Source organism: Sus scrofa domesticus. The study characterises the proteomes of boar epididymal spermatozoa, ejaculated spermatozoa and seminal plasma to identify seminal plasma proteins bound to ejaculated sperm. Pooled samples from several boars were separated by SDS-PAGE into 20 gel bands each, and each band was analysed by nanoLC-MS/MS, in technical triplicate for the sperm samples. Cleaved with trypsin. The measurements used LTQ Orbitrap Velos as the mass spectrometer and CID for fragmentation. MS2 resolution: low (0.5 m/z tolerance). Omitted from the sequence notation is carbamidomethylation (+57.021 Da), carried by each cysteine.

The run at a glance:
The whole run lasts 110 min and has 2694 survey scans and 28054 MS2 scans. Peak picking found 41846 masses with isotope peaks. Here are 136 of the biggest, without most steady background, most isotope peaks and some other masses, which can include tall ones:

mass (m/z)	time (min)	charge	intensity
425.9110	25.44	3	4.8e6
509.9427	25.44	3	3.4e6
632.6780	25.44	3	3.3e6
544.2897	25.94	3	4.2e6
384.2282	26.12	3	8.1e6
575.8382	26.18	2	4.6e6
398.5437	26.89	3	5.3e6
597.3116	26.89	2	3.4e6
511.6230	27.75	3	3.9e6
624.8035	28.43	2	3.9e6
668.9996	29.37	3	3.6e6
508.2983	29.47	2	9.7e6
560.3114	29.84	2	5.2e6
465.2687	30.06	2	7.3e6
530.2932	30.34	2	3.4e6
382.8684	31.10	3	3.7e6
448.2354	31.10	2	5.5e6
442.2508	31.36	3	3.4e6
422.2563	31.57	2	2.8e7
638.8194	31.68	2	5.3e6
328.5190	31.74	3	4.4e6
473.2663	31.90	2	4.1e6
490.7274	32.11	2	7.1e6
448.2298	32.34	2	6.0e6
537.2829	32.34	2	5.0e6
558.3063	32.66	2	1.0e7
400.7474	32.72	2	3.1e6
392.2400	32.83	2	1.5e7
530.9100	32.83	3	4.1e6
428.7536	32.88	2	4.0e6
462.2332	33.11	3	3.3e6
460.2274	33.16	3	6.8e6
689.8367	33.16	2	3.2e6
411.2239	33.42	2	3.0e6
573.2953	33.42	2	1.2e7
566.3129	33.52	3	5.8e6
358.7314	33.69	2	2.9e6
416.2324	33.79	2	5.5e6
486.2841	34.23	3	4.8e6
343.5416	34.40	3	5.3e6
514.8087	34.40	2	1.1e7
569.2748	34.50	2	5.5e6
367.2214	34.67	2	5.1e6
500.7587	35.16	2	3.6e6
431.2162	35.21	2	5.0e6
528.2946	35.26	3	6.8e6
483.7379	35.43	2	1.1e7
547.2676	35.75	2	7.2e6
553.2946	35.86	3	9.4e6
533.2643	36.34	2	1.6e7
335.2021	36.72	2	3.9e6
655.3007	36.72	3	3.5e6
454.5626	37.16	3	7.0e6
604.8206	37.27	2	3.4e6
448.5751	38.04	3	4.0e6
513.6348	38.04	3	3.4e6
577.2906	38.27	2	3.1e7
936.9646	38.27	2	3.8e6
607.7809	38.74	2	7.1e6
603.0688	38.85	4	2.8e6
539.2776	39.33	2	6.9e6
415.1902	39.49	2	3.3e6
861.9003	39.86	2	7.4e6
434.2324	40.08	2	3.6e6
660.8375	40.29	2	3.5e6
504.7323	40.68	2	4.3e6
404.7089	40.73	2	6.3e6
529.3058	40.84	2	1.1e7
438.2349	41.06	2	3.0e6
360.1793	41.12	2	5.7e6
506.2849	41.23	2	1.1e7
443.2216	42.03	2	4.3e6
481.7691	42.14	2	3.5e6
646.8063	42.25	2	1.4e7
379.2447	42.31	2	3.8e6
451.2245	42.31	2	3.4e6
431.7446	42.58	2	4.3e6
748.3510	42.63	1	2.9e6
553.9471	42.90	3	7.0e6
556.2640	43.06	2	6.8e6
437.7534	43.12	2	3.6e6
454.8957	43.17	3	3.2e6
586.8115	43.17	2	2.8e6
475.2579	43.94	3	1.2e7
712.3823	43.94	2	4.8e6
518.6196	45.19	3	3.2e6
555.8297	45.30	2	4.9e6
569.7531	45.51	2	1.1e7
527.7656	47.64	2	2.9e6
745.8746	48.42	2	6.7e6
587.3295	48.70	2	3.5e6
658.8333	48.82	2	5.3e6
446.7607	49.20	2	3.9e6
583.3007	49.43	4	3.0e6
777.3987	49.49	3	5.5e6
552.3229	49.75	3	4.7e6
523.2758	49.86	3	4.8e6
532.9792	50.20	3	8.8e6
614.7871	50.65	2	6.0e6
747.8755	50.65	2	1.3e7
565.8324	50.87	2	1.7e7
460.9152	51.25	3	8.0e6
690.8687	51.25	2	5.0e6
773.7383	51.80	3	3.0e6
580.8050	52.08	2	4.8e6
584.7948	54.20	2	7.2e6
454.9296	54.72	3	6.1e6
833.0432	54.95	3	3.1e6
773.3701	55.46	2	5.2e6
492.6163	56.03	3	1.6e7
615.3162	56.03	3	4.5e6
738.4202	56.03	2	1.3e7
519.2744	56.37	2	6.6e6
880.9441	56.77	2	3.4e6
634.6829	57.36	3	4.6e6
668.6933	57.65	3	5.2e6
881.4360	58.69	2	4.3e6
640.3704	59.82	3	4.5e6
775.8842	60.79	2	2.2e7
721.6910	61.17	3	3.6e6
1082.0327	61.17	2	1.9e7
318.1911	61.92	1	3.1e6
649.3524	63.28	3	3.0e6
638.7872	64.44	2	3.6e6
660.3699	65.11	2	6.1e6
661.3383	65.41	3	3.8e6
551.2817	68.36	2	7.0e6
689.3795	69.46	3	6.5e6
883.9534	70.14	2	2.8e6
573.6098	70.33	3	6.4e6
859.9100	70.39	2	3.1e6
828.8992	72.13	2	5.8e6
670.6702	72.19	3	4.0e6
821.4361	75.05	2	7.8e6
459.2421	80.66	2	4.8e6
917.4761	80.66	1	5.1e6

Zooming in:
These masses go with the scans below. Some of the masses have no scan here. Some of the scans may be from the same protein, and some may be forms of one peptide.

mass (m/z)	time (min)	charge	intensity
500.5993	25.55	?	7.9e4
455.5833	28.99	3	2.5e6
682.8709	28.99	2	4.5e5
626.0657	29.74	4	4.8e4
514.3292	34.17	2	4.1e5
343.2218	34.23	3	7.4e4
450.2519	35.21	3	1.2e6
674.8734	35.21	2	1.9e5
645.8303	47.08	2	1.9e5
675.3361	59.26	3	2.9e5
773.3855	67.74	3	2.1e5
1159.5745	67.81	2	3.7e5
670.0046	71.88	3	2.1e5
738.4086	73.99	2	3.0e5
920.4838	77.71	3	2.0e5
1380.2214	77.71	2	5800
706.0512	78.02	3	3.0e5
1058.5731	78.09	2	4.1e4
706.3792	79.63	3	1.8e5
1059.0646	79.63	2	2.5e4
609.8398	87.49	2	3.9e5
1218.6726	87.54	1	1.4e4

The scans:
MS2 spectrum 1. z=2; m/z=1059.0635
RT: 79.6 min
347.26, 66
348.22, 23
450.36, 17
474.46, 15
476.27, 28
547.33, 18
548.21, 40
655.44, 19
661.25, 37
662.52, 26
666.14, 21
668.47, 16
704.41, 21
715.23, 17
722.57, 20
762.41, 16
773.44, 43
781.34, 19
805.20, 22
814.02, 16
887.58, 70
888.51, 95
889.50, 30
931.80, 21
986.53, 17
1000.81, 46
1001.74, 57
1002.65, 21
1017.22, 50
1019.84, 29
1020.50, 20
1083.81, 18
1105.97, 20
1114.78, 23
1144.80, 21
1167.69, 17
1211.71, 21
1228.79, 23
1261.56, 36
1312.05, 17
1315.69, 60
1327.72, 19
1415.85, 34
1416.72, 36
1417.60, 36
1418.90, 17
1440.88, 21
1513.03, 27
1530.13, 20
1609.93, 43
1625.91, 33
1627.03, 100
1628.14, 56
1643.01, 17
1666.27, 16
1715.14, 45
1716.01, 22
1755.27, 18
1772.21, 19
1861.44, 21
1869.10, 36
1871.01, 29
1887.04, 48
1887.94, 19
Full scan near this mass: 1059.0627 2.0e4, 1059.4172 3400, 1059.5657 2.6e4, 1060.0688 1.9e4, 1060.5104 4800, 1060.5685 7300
Assignments: 887.58 y8, 347.26 y3, 1000.81 y9, 773.44 y7, 1416.72 y13+i, 1415.85 y13, 1625.91 y15, 476.27 y4, 1440.88 b13-NH3, 1327.72 b12-NH3, 547.33 y5, 986.53 b9-H2O, 474.46 b4-H2O
Peptide candidates: {"EKFSPLTSNLINLLAEN(+0.98)GR": 0.80}
Source protein: ATP synthase peripheral stalk subunit OSCP, mitochondrial (ATP5PO, Q2EN81), if the peptide is right

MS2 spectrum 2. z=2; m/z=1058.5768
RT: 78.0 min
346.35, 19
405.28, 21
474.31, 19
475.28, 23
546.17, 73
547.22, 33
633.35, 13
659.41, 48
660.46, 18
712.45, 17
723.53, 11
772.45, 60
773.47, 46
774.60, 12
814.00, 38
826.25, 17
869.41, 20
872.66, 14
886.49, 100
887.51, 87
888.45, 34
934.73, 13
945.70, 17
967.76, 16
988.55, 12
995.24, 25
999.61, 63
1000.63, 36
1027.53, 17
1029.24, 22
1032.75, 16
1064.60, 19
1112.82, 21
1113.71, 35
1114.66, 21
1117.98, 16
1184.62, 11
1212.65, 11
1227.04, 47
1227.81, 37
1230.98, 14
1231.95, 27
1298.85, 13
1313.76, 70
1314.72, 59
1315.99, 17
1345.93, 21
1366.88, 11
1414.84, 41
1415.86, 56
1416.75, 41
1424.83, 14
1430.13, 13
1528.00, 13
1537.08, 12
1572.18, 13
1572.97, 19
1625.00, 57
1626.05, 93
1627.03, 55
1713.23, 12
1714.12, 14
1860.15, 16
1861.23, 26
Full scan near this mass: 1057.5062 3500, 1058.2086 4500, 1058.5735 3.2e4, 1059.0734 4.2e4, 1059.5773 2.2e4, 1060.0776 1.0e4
Assignments: 886.49 y8, 546.17 y5, 1313.76 y12, 999.61 y9, 772.45 y7, 1314.72 y12+i, 1625.00 y15, 659.41 y6, 1414.84 y13, 1000.63 y9+i, 547.22 y5+i, 475.28 y4 or b4-NH3, 1112.82 y10, 405.28 b3, 869.41 y8-NH3, 346.35 y3, 474.31 b4-H2O, 660.46 y6+i, 1528.00 y14, 1212.65 b11-H2O
Peptide candidates: {"EKFSPLTSNLINLLAENGR": 0.99}
Source protein: ATP synthase peripheral stalk subunit OSCP, mitochondrial (ATP5PO, Q2EN81)

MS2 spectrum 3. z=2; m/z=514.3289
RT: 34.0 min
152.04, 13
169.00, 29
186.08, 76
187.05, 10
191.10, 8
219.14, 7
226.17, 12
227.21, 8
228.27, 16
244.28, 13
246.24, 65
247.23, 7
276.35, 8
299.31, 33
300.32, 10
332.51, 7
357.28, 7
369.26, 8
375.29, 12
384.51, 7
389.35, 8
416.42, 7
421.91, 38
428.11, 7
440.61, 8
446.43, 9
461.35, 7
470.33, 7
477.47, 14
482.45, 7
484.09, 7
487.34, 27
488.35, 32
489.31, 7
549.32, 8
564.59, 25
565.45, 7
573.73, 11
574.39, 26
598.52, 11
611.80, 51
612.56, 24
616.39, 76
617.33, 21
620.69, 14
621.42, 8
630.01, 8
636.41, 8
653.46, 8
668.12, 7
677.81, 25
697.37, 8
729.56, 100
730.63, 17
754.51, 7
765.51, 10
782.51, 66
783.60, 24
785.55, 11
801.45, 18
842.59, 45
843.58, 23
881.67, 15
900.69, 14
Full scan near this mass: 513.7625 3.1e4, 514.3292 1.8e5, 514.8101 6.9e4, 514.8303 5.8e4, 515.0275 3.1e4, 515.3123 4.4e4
Assignments: 729.56 y6, 186.08 b2, 616.39 y5, 782.51 b7, 246.24 y2, 842.59 y7, 421.91 y7(2+), 299.31 b3, 488.35 y4, 783.60 b7+i, 843.58 y7+i, 617.33 y5+i, 730.63 y6+i, 228.27 y2-H2O, 881.67 b8, 375.29 y3, 765.51 b7-NH3, 653.46 b6, 636.41 b6-NH3, 470.33 y4-H2O, 489.31 y4+i, 357.28 y3-H2O, 754.51 a7
Peptide candidates: {"GQILKLEVK": 0.99}
Source protein: ATP synthase peripheral stalk subunit OSCP, mitochondrial (ATP5PO, Q2EN81)

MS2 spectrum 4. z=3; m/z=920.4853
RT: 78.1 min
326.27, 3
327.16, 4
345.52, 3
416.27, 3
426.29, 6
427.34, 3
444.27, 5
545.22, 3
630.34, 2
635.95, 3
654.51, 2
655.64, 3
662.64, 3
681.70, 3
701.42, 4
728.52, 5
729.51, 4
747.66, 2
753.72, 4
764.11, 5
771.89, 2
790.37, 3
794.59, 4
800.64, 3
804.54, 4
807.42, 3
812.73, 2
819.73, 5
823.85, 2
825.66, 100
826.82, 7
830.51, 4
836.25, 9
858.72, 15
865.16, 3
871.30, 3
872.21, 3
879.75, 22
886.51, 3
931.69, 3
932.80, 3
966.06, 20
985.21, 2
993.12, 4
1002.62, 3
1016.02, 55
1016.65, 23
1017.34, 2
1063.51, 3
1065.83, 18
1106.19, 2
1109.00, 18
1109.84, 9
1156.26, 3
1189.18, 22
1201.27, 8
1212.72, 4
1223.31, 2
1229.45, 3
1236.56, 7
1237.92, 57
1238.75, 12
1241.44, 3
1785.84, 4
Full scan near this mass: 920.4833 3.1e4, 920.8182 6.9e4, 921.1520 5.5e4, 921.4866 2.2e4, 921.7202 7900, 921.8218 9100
Assignments: 825.66 y23(3+), 1237.92 y23(2+), 1016.02 y19(2+), 879.75 y16(2+), 1189.18 y22(2+), 1109.00 y21(2+), 1065.83 y20(2+), 858.72 b17(2+) or y24(3+), 836.25 y15(2+), 1201.27 b23(2+), 1002.62 b10, 931.69 y8, 630.34 b6
Peptide candidates: {"GEVPCSVTTASPLDEATLTELKTVLK": 0.90}
Source protein: ATP synthase peripheral stalk subunit OSCP, mitochondrial (ATP5PO, Q2EN81)

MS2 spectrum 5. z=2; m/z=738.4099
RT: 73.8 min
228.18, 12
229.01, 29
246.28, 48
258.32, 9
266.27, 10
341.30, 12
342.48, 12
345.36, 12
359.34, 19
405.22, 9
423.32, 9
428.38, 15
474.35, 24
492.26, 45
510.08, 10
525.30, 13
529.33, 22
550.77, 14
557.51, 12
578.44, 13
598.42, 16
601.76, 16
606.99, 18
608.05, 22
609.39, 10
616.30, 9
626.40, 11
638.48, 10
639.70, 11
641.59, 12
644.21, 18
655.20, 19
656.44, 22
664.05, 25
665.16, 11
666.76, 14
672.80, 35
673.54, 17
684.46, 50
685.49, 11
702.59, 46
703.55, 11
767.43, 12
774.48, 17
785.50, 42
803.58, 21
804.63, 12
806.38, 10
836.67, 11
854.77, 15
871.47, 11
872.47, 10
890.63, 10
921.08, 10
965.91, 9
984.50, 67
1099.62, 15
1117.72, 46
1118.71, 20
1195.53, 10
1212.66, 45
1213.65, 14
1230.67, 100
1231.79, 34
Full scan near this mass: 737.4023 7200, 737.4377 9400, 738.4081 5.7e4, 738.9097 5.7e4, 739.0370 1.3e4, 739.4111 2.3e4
Relative to scan 2, this peptide measures about 640.33 Da lighter. Shared peaks include that scan's b3. Moved by the same mass: scan 2's y8 to 246.28 (y2 here), y9 to 359.34 (y3 here), y12 to 673.54 (y6 here), y13 to 774.48 (y7 here), y15 to 984.50 (y9 here).
Assignments: 1230.67 b11, 984.50 y9, 684.46 b6-H2O, 246.28 y2, 702.59 b6, 1117.72 b10, 1212.66 b11-H2O, 492.26 b4, 785.50 b7-H2O, 1231.79 b11+i, 474.35 b4-H2O, 656.44 y6-NH3, 803.58 b7, 1118.71 b10+i, 359.34 y3, 673.54 y6, 774.48 y7, 1099.62 b10-H2O, 1213.65 b11-H2O+i, 228.18 y2-H2O, 341.30 y3-H2O, 804.63 b7+i, 703.55 b6+i, 890.63 b8, 258.32 b2, 405.22 b3
Peptide candidates: {"EKFSPLTSNLINL": 0.99}
Source protein: ATP synthase peripheral stalk subunit OSCP, mitochondrial (ATP5PO, Q2EN81)

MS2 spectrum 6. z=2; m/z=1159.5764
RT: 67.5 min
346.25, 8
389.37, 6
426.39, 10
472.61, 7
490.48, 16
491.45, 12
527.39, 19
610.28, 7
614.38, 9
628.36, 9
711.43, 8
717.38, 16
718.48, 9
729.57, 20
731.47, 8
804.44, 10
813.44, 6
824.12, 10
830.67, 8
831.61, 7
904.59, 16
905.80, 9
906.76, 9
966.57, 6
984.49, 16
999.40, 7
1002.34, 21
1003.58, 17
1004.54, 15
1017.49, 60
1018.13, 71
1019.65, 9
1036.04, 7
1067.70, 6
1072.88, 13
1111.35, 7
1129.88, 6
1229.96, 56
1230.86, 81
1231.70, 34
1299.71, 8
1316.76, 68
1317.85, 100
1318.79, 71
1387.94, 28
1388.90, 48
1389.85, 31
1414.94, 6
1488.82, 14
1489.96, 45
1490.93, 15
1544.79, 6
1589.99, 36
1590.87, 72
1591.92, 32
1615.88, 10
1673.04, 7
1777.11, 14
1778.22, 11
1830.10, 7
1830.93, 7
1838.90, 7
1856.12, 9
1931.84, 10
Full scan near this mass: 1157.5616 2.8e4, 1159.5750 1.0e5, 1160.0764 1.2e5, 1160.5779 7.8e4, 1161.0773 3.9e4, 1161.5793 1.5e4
Assignments: 1316.76 y12, 1017.49 y19(2+), 1229.96 y11, 1589.99 y15, 1387.94 y13, 729.57 b7, 984.49 b10-H2O, 490.48 y4, 904.59 y8, 1488.82 y14, 1019.65 y9, 1299.71 b13, 711.43 b7-H2O, 830.67 b8, 472.61 y4-H2O, 389.37 y3, 813.44 b8-NH3, 1414.94 b14
Peptide candidates: {"GEVPCSVTTASPLDEATLTELK": 0.90}
Source protein: ATP synthase peripheral stalk subunit OSCP, mitochondrial (ATP5PO, Q2EN81)

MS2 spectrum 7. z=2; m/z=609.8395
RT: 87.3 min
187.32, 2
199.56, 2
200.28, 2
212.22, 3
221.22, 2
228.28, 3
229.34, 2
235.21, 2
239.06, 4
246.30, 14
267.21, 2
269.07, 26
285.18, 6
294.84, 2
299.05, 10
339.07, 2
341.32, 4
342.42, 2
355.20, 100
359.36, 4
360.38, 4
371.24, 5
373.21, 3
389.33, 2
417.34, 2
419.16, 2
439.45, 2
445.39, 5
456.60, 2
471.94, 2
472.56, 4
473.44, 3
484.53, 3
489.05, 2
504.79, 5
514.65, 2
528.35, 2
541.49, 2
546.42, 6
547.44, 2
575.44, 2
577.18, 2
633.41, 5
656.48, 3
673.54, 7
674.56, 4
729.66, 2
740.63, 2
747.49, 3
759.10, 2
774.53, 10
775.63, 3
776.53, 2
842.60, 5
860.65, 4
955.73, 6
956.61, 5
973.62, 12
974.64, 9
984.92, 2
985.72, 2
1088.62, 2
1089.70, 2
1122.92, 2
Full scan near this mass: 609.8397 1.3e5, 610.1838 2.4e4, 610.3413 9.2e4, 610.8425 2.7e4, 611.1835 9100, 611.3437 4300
Relative to scan 5, this peptide measures about 257.14 Da lighter. Shared peaks include scan 5's y2, y3, y6 and y7. Shifted by that mass: scan 5's b4 to 235.21 (b2 here), b6 to 445.39 (b4 here), b7 to 546.42 (b5 here), b8 to 633.41 (b6 here), b10 to 860.65 (b8 here).
Assignments: 246.30 y2, 973.62 b9, 774.53 y7, 974.64 b9+i, 673.54 y6, 546.42 b5, 955.73 b9-H2O, 633.41 b6, 842.60 b8-H2O, 445.39 b4, 359.36 y3, 341.32 y3-H2O, 472.56 y4, 860.65 b8, 228.28 y2-H2O, 775.63 y7+i, 747.49 b7, 656.48 y6-NH3, 235.21 b2, 528.35 b5-H2O, 547.44 b5+i
Peptide candidates: {"FSPLTSNLINL": 0.99}
Source protein: ATP synthase peripheral stalk subunit OSCP, mitochondrial (ATP5PO, Q2EN81)

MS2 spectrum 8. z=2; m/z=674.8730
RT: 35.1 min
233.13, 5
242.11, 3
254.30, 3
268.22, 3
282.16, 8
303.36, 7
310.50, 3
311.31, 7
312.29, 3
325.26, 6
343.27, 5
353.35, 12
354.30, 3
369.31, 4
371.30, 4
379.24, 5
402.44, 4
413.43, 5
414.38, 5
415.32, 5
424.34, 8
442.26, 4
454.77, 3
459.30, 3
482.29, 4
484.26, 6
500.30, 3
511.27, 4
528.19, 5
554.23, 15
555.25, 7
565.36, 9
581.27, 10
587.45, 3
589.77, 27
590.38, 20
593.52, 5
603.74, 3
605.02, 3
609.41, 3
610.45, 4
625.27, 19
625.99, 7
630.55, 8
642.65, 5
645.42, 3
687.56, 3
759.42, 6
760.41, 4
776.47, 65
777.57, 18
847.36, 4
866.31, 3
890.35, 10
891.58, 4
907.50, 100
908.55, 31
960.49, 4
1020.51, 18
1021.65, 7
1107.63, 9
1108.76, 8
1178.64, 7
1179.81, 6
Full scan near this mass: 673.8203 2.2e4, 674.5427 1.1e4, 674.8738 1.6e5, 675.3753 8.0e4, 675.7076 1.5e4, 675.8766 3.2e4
Assignments: 907.50 y7, 776.47 y6, 908.55 y7+i, 589.77 y10(2+), 625.27 y11(2+), 1020.51 y8, 777.57 y6+i, 554.23 y9(2+), 565.36 y4, 1107.63 y9, 424.34 b5-H2O, 311.31 b4-H2O, 1021.65 y8+i, 303.36 y2, 1178.64 y10, 759.42 y6-NH3, 1179.81 y10+i, 414.38 a5, 402.44 y3, 442.26 b5, 645.42 y5-NH3, 242.11 b3
Peptide candidates: {"VAASIMNPYVKR": 0.99}
Source protein: ATP synthase peripheral stalk subunit OSCP, mitochondrial (ATP5PO, Q2EN81)

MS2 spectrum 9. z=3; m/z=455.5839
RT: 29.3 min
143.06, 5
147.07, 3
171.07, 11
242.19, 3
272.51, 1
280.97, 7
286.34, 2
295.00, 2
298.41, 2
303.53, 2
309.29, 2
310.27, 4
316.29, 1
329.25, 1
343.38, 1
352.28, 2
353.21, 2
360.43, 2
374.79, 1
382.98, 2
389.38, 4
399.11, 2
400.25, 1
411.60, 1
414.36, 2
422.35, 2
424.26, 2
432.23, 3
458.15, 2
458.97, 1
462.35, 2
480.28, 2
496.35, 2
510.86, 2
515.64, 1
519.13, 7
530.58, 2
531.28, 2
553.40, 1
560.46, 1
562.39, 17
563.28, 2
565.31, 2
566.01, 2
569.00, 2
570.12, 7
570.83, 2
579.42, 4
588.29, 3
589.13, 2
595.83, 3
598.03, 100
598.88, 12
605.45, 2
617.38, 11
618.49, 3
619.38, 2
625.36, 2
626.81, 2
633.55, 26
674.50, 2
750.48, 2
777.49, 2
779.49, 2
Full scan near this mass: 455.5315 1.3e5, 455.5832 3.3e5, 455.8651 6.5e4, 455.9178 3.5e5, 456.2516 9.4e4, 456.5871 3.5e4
Against scan 8, this peptide measures about 16.00 Da heavier. Shared peaks include scan 8's b3 and y4. Moved by the same mass, divided by the ion's charge: scan 8's y9(2+) to 562.39, y10(2+) to 598.03, y11(2+) to 633.55.
Assignments: 598.03 y10(2+), 633.55 y11(2+), 562.39 y9(2+), 171.07 b2, 143.06 a2, 242.19 b3, 595.83 b11(2+), 565.31 y4
Peptide candidates: {"VAASIM(+15.99)NPYVKR": 0.99}
Source protein: ATP synthase peripheral stalk subunit OSCP, mitochondrial (ATP5PO, Q2EN81)

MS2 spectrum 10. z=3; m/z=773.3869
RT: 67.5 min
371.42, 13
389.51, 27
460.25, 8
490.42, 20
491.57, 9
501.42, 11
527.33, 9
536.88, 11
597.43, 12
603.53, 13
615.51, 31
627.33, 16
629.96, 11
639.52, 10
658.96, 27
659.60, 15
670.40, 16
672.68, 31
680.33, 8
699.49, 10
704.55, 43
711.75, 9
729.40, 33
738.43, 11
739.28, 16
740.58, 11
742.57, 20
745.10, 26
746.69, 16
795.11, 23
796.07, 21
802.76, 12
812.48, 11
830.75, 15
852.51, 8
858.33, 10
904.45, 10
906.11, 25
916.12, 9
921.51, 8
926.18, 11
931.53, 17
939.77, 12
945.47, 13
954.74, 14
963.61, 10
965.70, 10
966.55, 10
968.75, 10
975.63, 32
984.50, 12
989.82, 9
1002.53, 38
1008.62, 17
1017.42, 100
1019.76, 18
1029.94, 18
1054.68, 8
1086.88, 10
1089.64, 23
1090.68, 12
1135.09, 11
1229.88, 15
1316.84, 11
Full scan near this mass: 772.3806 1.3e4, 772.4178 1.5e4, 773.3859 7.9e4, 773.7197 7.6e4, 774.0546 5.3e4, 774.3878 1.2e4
Same neutral mass as scan 6, at another charge and at about the same time. The peaks in common include scan 6's b7, y4, y9, y11, y12 and y19(2+).
Assignments: 1017.42 y19(2+), 704.55 y6, 1002.53 b10, 729.40 b7, 615.51 y11(2+), 658.96 y12(2+), 745.10 y14(2+), 906.11 b18-H2O(2+), 1089.64 b11, 490.42 y4, 1019.76 y9, 931.53 b9, 1229.88 y11, 603.53 y5, 1090.68 b11+i, 812.48 b8-H2O, 1316.84 y12, 1086.88 b21(2+), 968.75 y18(2+), 965.70 b19(2+)
Peptide candidates: {"GEVPCSVTTASPLDEATLTELK": 0.99}
Source protein: ATP synthase peripheral stalk subunit OSCP, mitochondrial (ATP5PO, Q2EN81)

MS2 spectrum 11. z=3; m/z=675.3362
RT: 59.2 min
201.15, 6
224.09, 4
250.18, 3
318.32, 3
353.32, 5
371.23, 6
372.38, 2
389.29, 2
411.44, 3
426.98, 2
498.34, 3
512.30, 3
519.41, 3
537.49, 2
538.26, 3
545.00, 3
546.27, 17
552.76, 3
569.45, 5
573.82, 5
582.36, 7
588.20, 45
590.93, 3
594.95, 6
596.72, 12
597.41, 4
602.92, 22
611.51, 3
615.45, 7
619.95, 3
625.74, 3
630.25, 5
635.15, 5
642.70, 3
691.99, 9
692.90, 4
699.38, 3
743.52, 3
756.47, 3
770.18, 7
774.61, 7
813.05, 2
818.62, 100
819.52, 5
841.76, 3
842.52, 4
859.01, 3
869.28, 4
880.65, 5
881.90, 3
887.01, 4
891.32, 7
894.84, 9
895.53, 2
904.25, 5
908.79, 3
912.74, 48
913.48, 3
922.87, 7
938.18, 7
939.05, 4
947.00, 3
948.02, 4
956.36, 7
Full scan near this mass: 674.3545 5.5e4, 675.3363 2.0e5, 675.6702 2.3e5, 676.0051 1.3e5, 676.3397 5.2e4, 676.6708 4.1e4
Assignments: 818.62 y15(2+), 912.74 y17(2+), 602.92 y17-H2O(3+), 546.27 y15(3+), 691.99 y12(2+), 201.15 b2, 842.52 b9, 913.48 b10, 498.34 y4, 389.29 b4
Peptide candidates: {"LSSTPGVISAFSTM(+15.99)MSVHR": 0.55, "LSSTPGVISAFSTMM(+15.99)SVHR": 0.40}
The doubt is over which residue is modified.
Source protein: ATP synthase peripheral stalk subunit OSCP, mitochondrial (ATP5PO, Q2EN81)

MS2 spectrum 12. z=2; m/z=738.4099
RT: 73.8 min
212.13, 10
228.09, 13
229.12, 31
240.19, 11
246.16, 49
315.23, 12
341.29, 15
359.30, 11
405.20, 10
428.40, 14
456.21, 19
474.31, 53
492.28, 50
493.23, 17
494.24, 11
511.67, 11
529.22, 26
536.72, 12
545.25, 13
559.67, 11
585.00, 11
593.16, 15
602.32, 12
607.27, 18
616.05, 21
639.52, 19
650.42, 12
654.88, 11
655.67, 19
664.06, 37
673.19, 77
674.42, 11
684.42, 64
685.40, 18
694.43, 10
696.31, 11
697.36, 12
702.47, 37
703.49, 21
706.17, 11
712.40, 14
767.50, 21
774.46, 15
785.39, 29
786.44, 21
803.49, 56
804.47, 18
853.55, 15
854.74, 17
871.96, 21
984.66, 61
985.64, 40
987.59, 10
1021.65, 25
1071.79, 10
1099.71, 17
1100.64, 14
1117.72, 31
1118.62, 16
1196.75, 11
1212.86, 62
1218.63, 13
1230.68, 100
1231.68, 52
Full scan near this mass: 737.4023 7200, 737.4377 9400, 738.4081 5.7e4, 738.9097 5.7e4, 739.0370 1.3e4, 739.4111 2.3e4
The same precursor as scan 5 and at about the same time. Recurring here: that scan's b6, b7, b10, b11, y2, y3, y7 and y9.
Assignments: 1230.68 b11, 684.42 b6-H2O, 984.66 y9, 803.49 b7, 474.31 b4-H2O, 1231.68 b11+i, 492.28 b4, 246.16 y2, 985.64 y9+i, 702.47 b6, 1117.72 b10, 229.12 y2-NH3, 785.39 b7-H2O, 703.49 b6+i, 616.05 b11(2+), 804.47 b7+i, 493.23 b4+i, 1099.71 b10-H2O, 1118.62 b10+i, 341.29 y3-H2O, 774.46 y7, 228.09 y2-H2O, 1218.63 y11, 240.19 b2-H2O, 359.30 y3, 1071.79 y10, 987.59 b9-NH3, 405.20 b3
Peptide candidates: {"EKFSPLTSNLINL": 0.99}
Source protein: ATP synthase peripheral stalk subunit OSCP, mitochondrial (ATP5PO, Q2EN81)

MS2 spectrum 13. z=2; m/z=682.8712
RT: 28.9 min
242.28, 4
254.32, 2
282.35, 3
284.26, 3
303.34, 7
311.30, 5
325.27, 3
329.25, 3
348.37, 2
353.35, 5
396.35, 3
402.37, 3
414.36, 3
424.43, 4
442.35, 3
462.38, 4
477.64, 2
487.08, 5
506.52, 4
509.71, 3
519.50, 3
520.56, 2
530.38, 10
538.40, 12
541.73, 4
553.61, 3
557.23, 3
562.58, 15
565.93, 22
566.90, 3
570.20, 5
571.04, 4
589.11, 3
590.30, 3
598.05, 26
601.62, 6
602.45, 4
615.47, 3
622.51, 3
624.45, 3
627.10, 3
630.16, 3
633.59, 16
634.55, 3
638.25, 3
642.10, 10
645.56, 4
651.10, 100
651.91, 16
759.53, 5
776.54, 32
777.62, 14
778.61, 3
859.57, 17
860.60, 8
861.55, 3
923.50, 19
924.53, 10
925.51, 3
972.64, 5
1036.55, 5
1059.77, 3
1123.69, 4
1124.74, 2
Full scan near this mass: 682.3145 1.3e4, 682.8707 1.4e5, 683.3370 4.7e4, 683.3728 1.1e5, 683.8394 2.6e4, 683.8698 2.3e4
The same neutral mass as scan 9, in a different charge state and at about the same time. The peaks in common include that scan's b3, y9(2+), y10(2+) and y11(2+).
Assignments: 776.54 y6, 598.05 y10(2+), 923.50 y7, 633.59 y11(2+), 562.58 y9(2+), 777.62 y6+i, 924.53 y7+i, 303.34 y2, 311.30 b4-H2O, 1036.55 y8, 759.53 y6-NH3, 242.28 b3, 1123.69 y9, 424.43 b5-H2O, 402.37 y3, 442.35 b5, 414.36 a5, 329.25 b4, 1124.74 y9+i
Peptide candidates: {"VAASIM(+15.99)NPYVKR": 0.99}
Source protein: ATP synthase peripheral stalk subunit OSCP, mitochondrial (ATP5PO, Q2EN81)

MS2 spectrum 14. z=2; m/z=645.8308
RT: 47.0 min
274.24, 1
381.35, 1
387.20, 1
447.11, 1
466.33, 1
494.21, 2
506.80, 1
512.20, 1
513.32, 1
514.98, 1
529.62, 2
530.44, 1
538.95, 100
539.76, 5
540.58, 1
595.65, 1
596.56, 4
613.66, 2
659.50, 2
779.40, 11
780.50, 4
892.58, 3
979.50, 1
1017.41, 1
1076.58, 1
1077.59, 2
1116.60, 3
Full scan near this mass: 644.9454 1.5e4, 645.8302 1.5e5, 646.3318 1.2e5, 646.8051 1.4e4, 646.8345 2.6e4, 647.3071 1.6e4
Assignments: 538.95 y10(2+), 779.40 y7, 596.56 y11(2+), 780.50 y7+i, 892.58 y8, 1116.60 b11, 494.21 b5-H2O, 659.50 b6, 274.24 y2
Peptide candidates: {"VDPSIM(+15.99)GGMIVR": 0.90, "VDPSIMGGM(+15.99)IVR": 0.10}
The doubt is over which residue is modified.
Source protein: ATP synthase peripheral stalk subunit OSCP, mitochondrial (ATP5PO, Q2EN81)

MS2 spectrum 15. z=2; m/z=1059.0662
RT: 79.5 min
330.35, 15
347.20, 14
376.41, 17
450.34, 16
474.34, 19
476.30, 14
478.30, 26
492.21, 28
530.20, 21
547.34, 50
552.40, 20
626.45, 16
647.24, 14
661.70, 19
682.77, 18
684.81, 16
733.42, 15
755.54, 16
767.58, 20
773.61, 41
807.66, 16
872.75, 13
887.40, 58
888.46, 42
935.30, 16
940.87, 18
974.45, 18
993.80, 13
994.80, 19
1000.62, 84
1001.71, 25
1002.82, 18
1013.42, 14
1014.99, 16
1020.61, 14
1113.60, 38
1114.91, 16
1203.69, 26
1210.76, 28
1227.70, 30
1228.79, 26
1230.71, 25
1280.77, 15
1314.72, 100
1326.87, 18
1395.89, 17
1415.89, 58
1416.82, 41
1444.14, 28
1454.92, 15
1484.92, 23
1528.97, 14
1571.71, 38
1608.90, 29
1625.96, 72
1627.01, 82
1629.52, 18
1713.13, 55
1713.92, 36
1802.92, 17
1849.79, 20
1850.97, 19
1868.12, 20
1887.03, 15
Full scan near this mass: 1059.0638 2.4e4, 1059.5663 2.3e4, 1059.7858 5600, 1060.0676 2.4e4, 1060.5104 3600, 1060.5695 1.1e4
Compared with scan 5, this peptide measures about 641.31 Da heavier. Shared peaks include that scan's b4 and b11. Moved by the same mass: that scan's y2 to 887.40 (y8 here), y3 to 1000.62 (y9 here), y6 to 1314.72 (y12 here), y7 to 1415.89 (y13 here), y9 to 1625.96 (y15 here).
Assignments: 1314.72 y12, 1000.62 y9, 1627.01 y15+i, 1625.96 y15, 1415.89 y13, 887.40 y8, 1713.13 y16, 547.34 y5, 888.46 y8+i, 773.61 y7, 1416.82 y13+i, 1113.60 y10, 1227.70 y11, 1608.90 y15-NH3, 492.21 b4, 1210.76 y11-NH3, 1228.79 y11+i, 1001.71 y9+i, 1230.71 b11, 530.20 y5-NH3, 1868.12 b17-H2O, 994.80 y18(2+), 474.34 b4-H2O, 1326.87 b12-H2O, 755.54 y7-H2O, 347.20 y3, 476.30 y4, 1528.97 y14
Peptide candidates: {"EKFSPLTSNLINLLAEN(+0.98)GR": 0.95}
Source protein: ATP synthase peripheral stalk subunit OSCP, mitochondrial (ATP5PO, Q2EN81)

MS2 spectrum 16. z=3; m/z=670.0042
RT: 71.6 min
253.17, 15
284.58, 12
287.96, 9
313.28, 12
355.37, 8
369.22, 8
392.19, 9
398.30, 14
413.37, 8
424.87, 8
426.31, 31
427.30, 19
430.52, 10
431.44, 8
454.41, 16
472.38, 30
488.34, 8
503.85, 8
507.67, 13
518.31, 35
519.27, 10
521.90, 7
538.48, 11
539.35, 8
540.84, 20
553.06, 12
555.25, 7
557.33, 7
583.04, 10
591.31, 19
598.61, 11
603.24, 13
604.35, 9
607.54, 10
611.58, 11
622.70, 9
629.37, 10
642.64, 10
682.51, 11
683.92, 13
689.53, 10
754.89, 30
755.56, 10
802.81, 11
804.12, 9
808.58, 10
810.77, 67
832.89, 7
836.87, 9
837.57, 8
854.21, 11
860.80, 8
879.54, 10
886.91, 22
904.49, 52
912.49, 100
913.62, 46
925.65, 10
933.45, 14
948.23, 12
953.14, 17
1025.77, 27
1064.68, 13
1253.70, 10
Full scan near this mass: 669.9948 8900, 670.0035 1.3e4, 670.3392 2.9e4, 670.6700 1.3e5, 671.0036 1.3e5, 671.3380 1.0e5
Assignments: 810.77 y15(2+), 904.49 y17(2+), 540.84 y15(3+), 683.92 y12(2+), 948.23 y18(2+) or y8, 629.37 y5, 755.56 b8, 1253.70 y11, 287.96 b3, 860.80 y16(2+), 521.90 b11-H2O(2+)
Peptide candidates: {"LSSTPGVISAFSTMMSVHR": 0.99}
Source protein: ATP synthase peripheral stalk subunit OSCP, mitochondrial (ATP5PO, Q2EN81)

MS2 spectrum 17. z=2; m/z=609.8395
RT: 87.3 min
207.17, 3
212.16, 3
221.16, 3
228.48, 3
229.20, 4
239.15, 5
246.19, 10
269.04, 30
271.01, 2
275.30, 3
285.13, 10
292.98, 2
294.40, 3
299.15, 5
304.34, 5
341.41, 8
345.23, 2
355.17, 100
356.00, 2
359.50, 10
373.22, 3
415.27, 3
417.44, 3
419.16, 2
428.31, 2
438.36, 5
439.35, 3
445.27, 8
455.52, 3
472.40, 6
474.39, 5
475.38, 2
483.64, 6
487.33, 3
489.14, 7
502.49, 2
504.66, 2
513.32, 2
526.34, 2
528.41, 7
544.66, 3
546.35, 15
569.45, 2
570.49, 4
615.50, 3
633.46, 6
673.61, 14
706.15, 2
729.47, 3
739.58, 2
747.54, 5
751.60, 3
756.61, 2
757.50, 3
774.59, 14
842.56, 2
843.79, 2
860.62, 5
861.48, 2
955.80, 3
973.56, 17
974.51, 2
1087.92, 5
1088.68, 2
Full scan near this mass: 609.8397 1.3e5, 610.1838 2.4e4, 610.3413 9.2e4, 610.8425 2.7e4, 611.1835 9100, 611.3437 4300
The same precursor as scan 7 and at about the same time. The peaks in common include scan 7's b7, b8, b9, y2, y3, y4, y6 and y7.
Assignments: 973.56 b9, 546.35 b5, 673.61 y6, 774.59 y7, 246.19 y2, 359.50 y3, 445.27 b4, 341.41 y3-H2O, 528.41 b5-H2O, 633.46 b6, 472.40 y4, 304.34 a3, 860.62 b8, 747.54 b7, 229.20 y2-NH3, 417.44 a4, 729.47 b7-H2O, 615.50 b6-H2O, 207.17 a2, 955.80 b9-H2O, 455.52 y4-NH3, 757.50 y7-NH3, 569.45 y5-NH3, 842.56 b8-H2O, 861.48 b8+i, 974.51 b9+i
Peptide candidates: {"FSPLTSNLINL": 0.99}
Source protein: ATP synthase peripheral stalk subunit OSCP, mitochondrial (ATP5PO, Q2EN81)

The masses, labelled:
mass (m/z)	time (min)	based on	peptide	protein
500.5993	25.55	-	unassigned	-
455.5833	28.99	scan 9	VAASIM(+15.99)NPYVKR	ATP5PO
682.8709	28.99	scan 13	VAASIM(+15.99)NPYVKR	ATP5PO
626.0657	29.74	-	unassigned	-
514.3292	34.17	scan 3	GQILKLEVK	ATP5PO
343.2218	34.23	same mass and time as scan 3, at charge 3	GQILKLEVK	ATP5PO
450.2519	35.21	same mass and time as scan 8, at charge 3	VAASIMNPYVKR	ATP5PO
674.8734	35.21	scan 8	VAASIMNPYVKR	ATP5PO
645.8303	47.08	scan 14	VDPSIM(+15.99)GGMIVR (site uncertain)	ATP5PO
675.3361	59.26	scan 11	LSSTPGVISAFSTM(+15.99)MSVHR (site uncertain)	ATP5PO
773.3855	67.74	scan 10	GEVPCSVTTASPLDEATLTELK	ATP5PO
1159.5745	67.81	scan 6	GEVPCSVTTASPLDEATLTELK	ATP5PO
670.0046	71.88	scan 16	LSSTPGVISAFSTMMSVHR	ATP5PO
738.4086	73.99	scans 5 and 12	EKFSPLTSNLINL	ATP5PO
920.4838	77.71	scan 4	GEVPCSVTTASPLDEATLTELKTVLK	ATP5PO
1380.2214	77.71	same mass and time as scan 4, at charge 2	GEVPCSVTTASPLDEATLTELKTVLK	ATP5PO
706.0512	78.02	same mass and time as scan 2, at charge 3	EKFSPLTSNLINLLAENGR	ATP5PO
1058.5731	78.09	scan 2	EKFSPLTSNLINLLAENGR	ATP5PO
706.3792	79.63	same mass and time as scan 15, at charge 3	EKFSPLTSNLINLLAEN(+0.98)GR	ATP5PO
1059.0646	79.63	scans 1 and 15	EKFSPLTSNLINLLAEN(+0.98)GR	ATP5PO
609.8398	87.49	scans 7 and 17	FSPLTSNLINL	ATP5PO
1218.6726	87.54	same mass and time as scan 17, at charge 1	FSPLTSNLINL	ATP5PO

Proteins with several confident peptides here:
- Scans 2, 3, 4, 5, 6, 7, 8, 9, 10, 11, 12, 13, 14, 15, 16 and 17: 9 peptides of ATP synthase peripheral stalk subunit OSCP, mitochondrial (ATP5PO, Q2EN81). These scans cover residues 74-85, 99-162 and 168-188 of its 213 residues. Scan 1 may belong here too.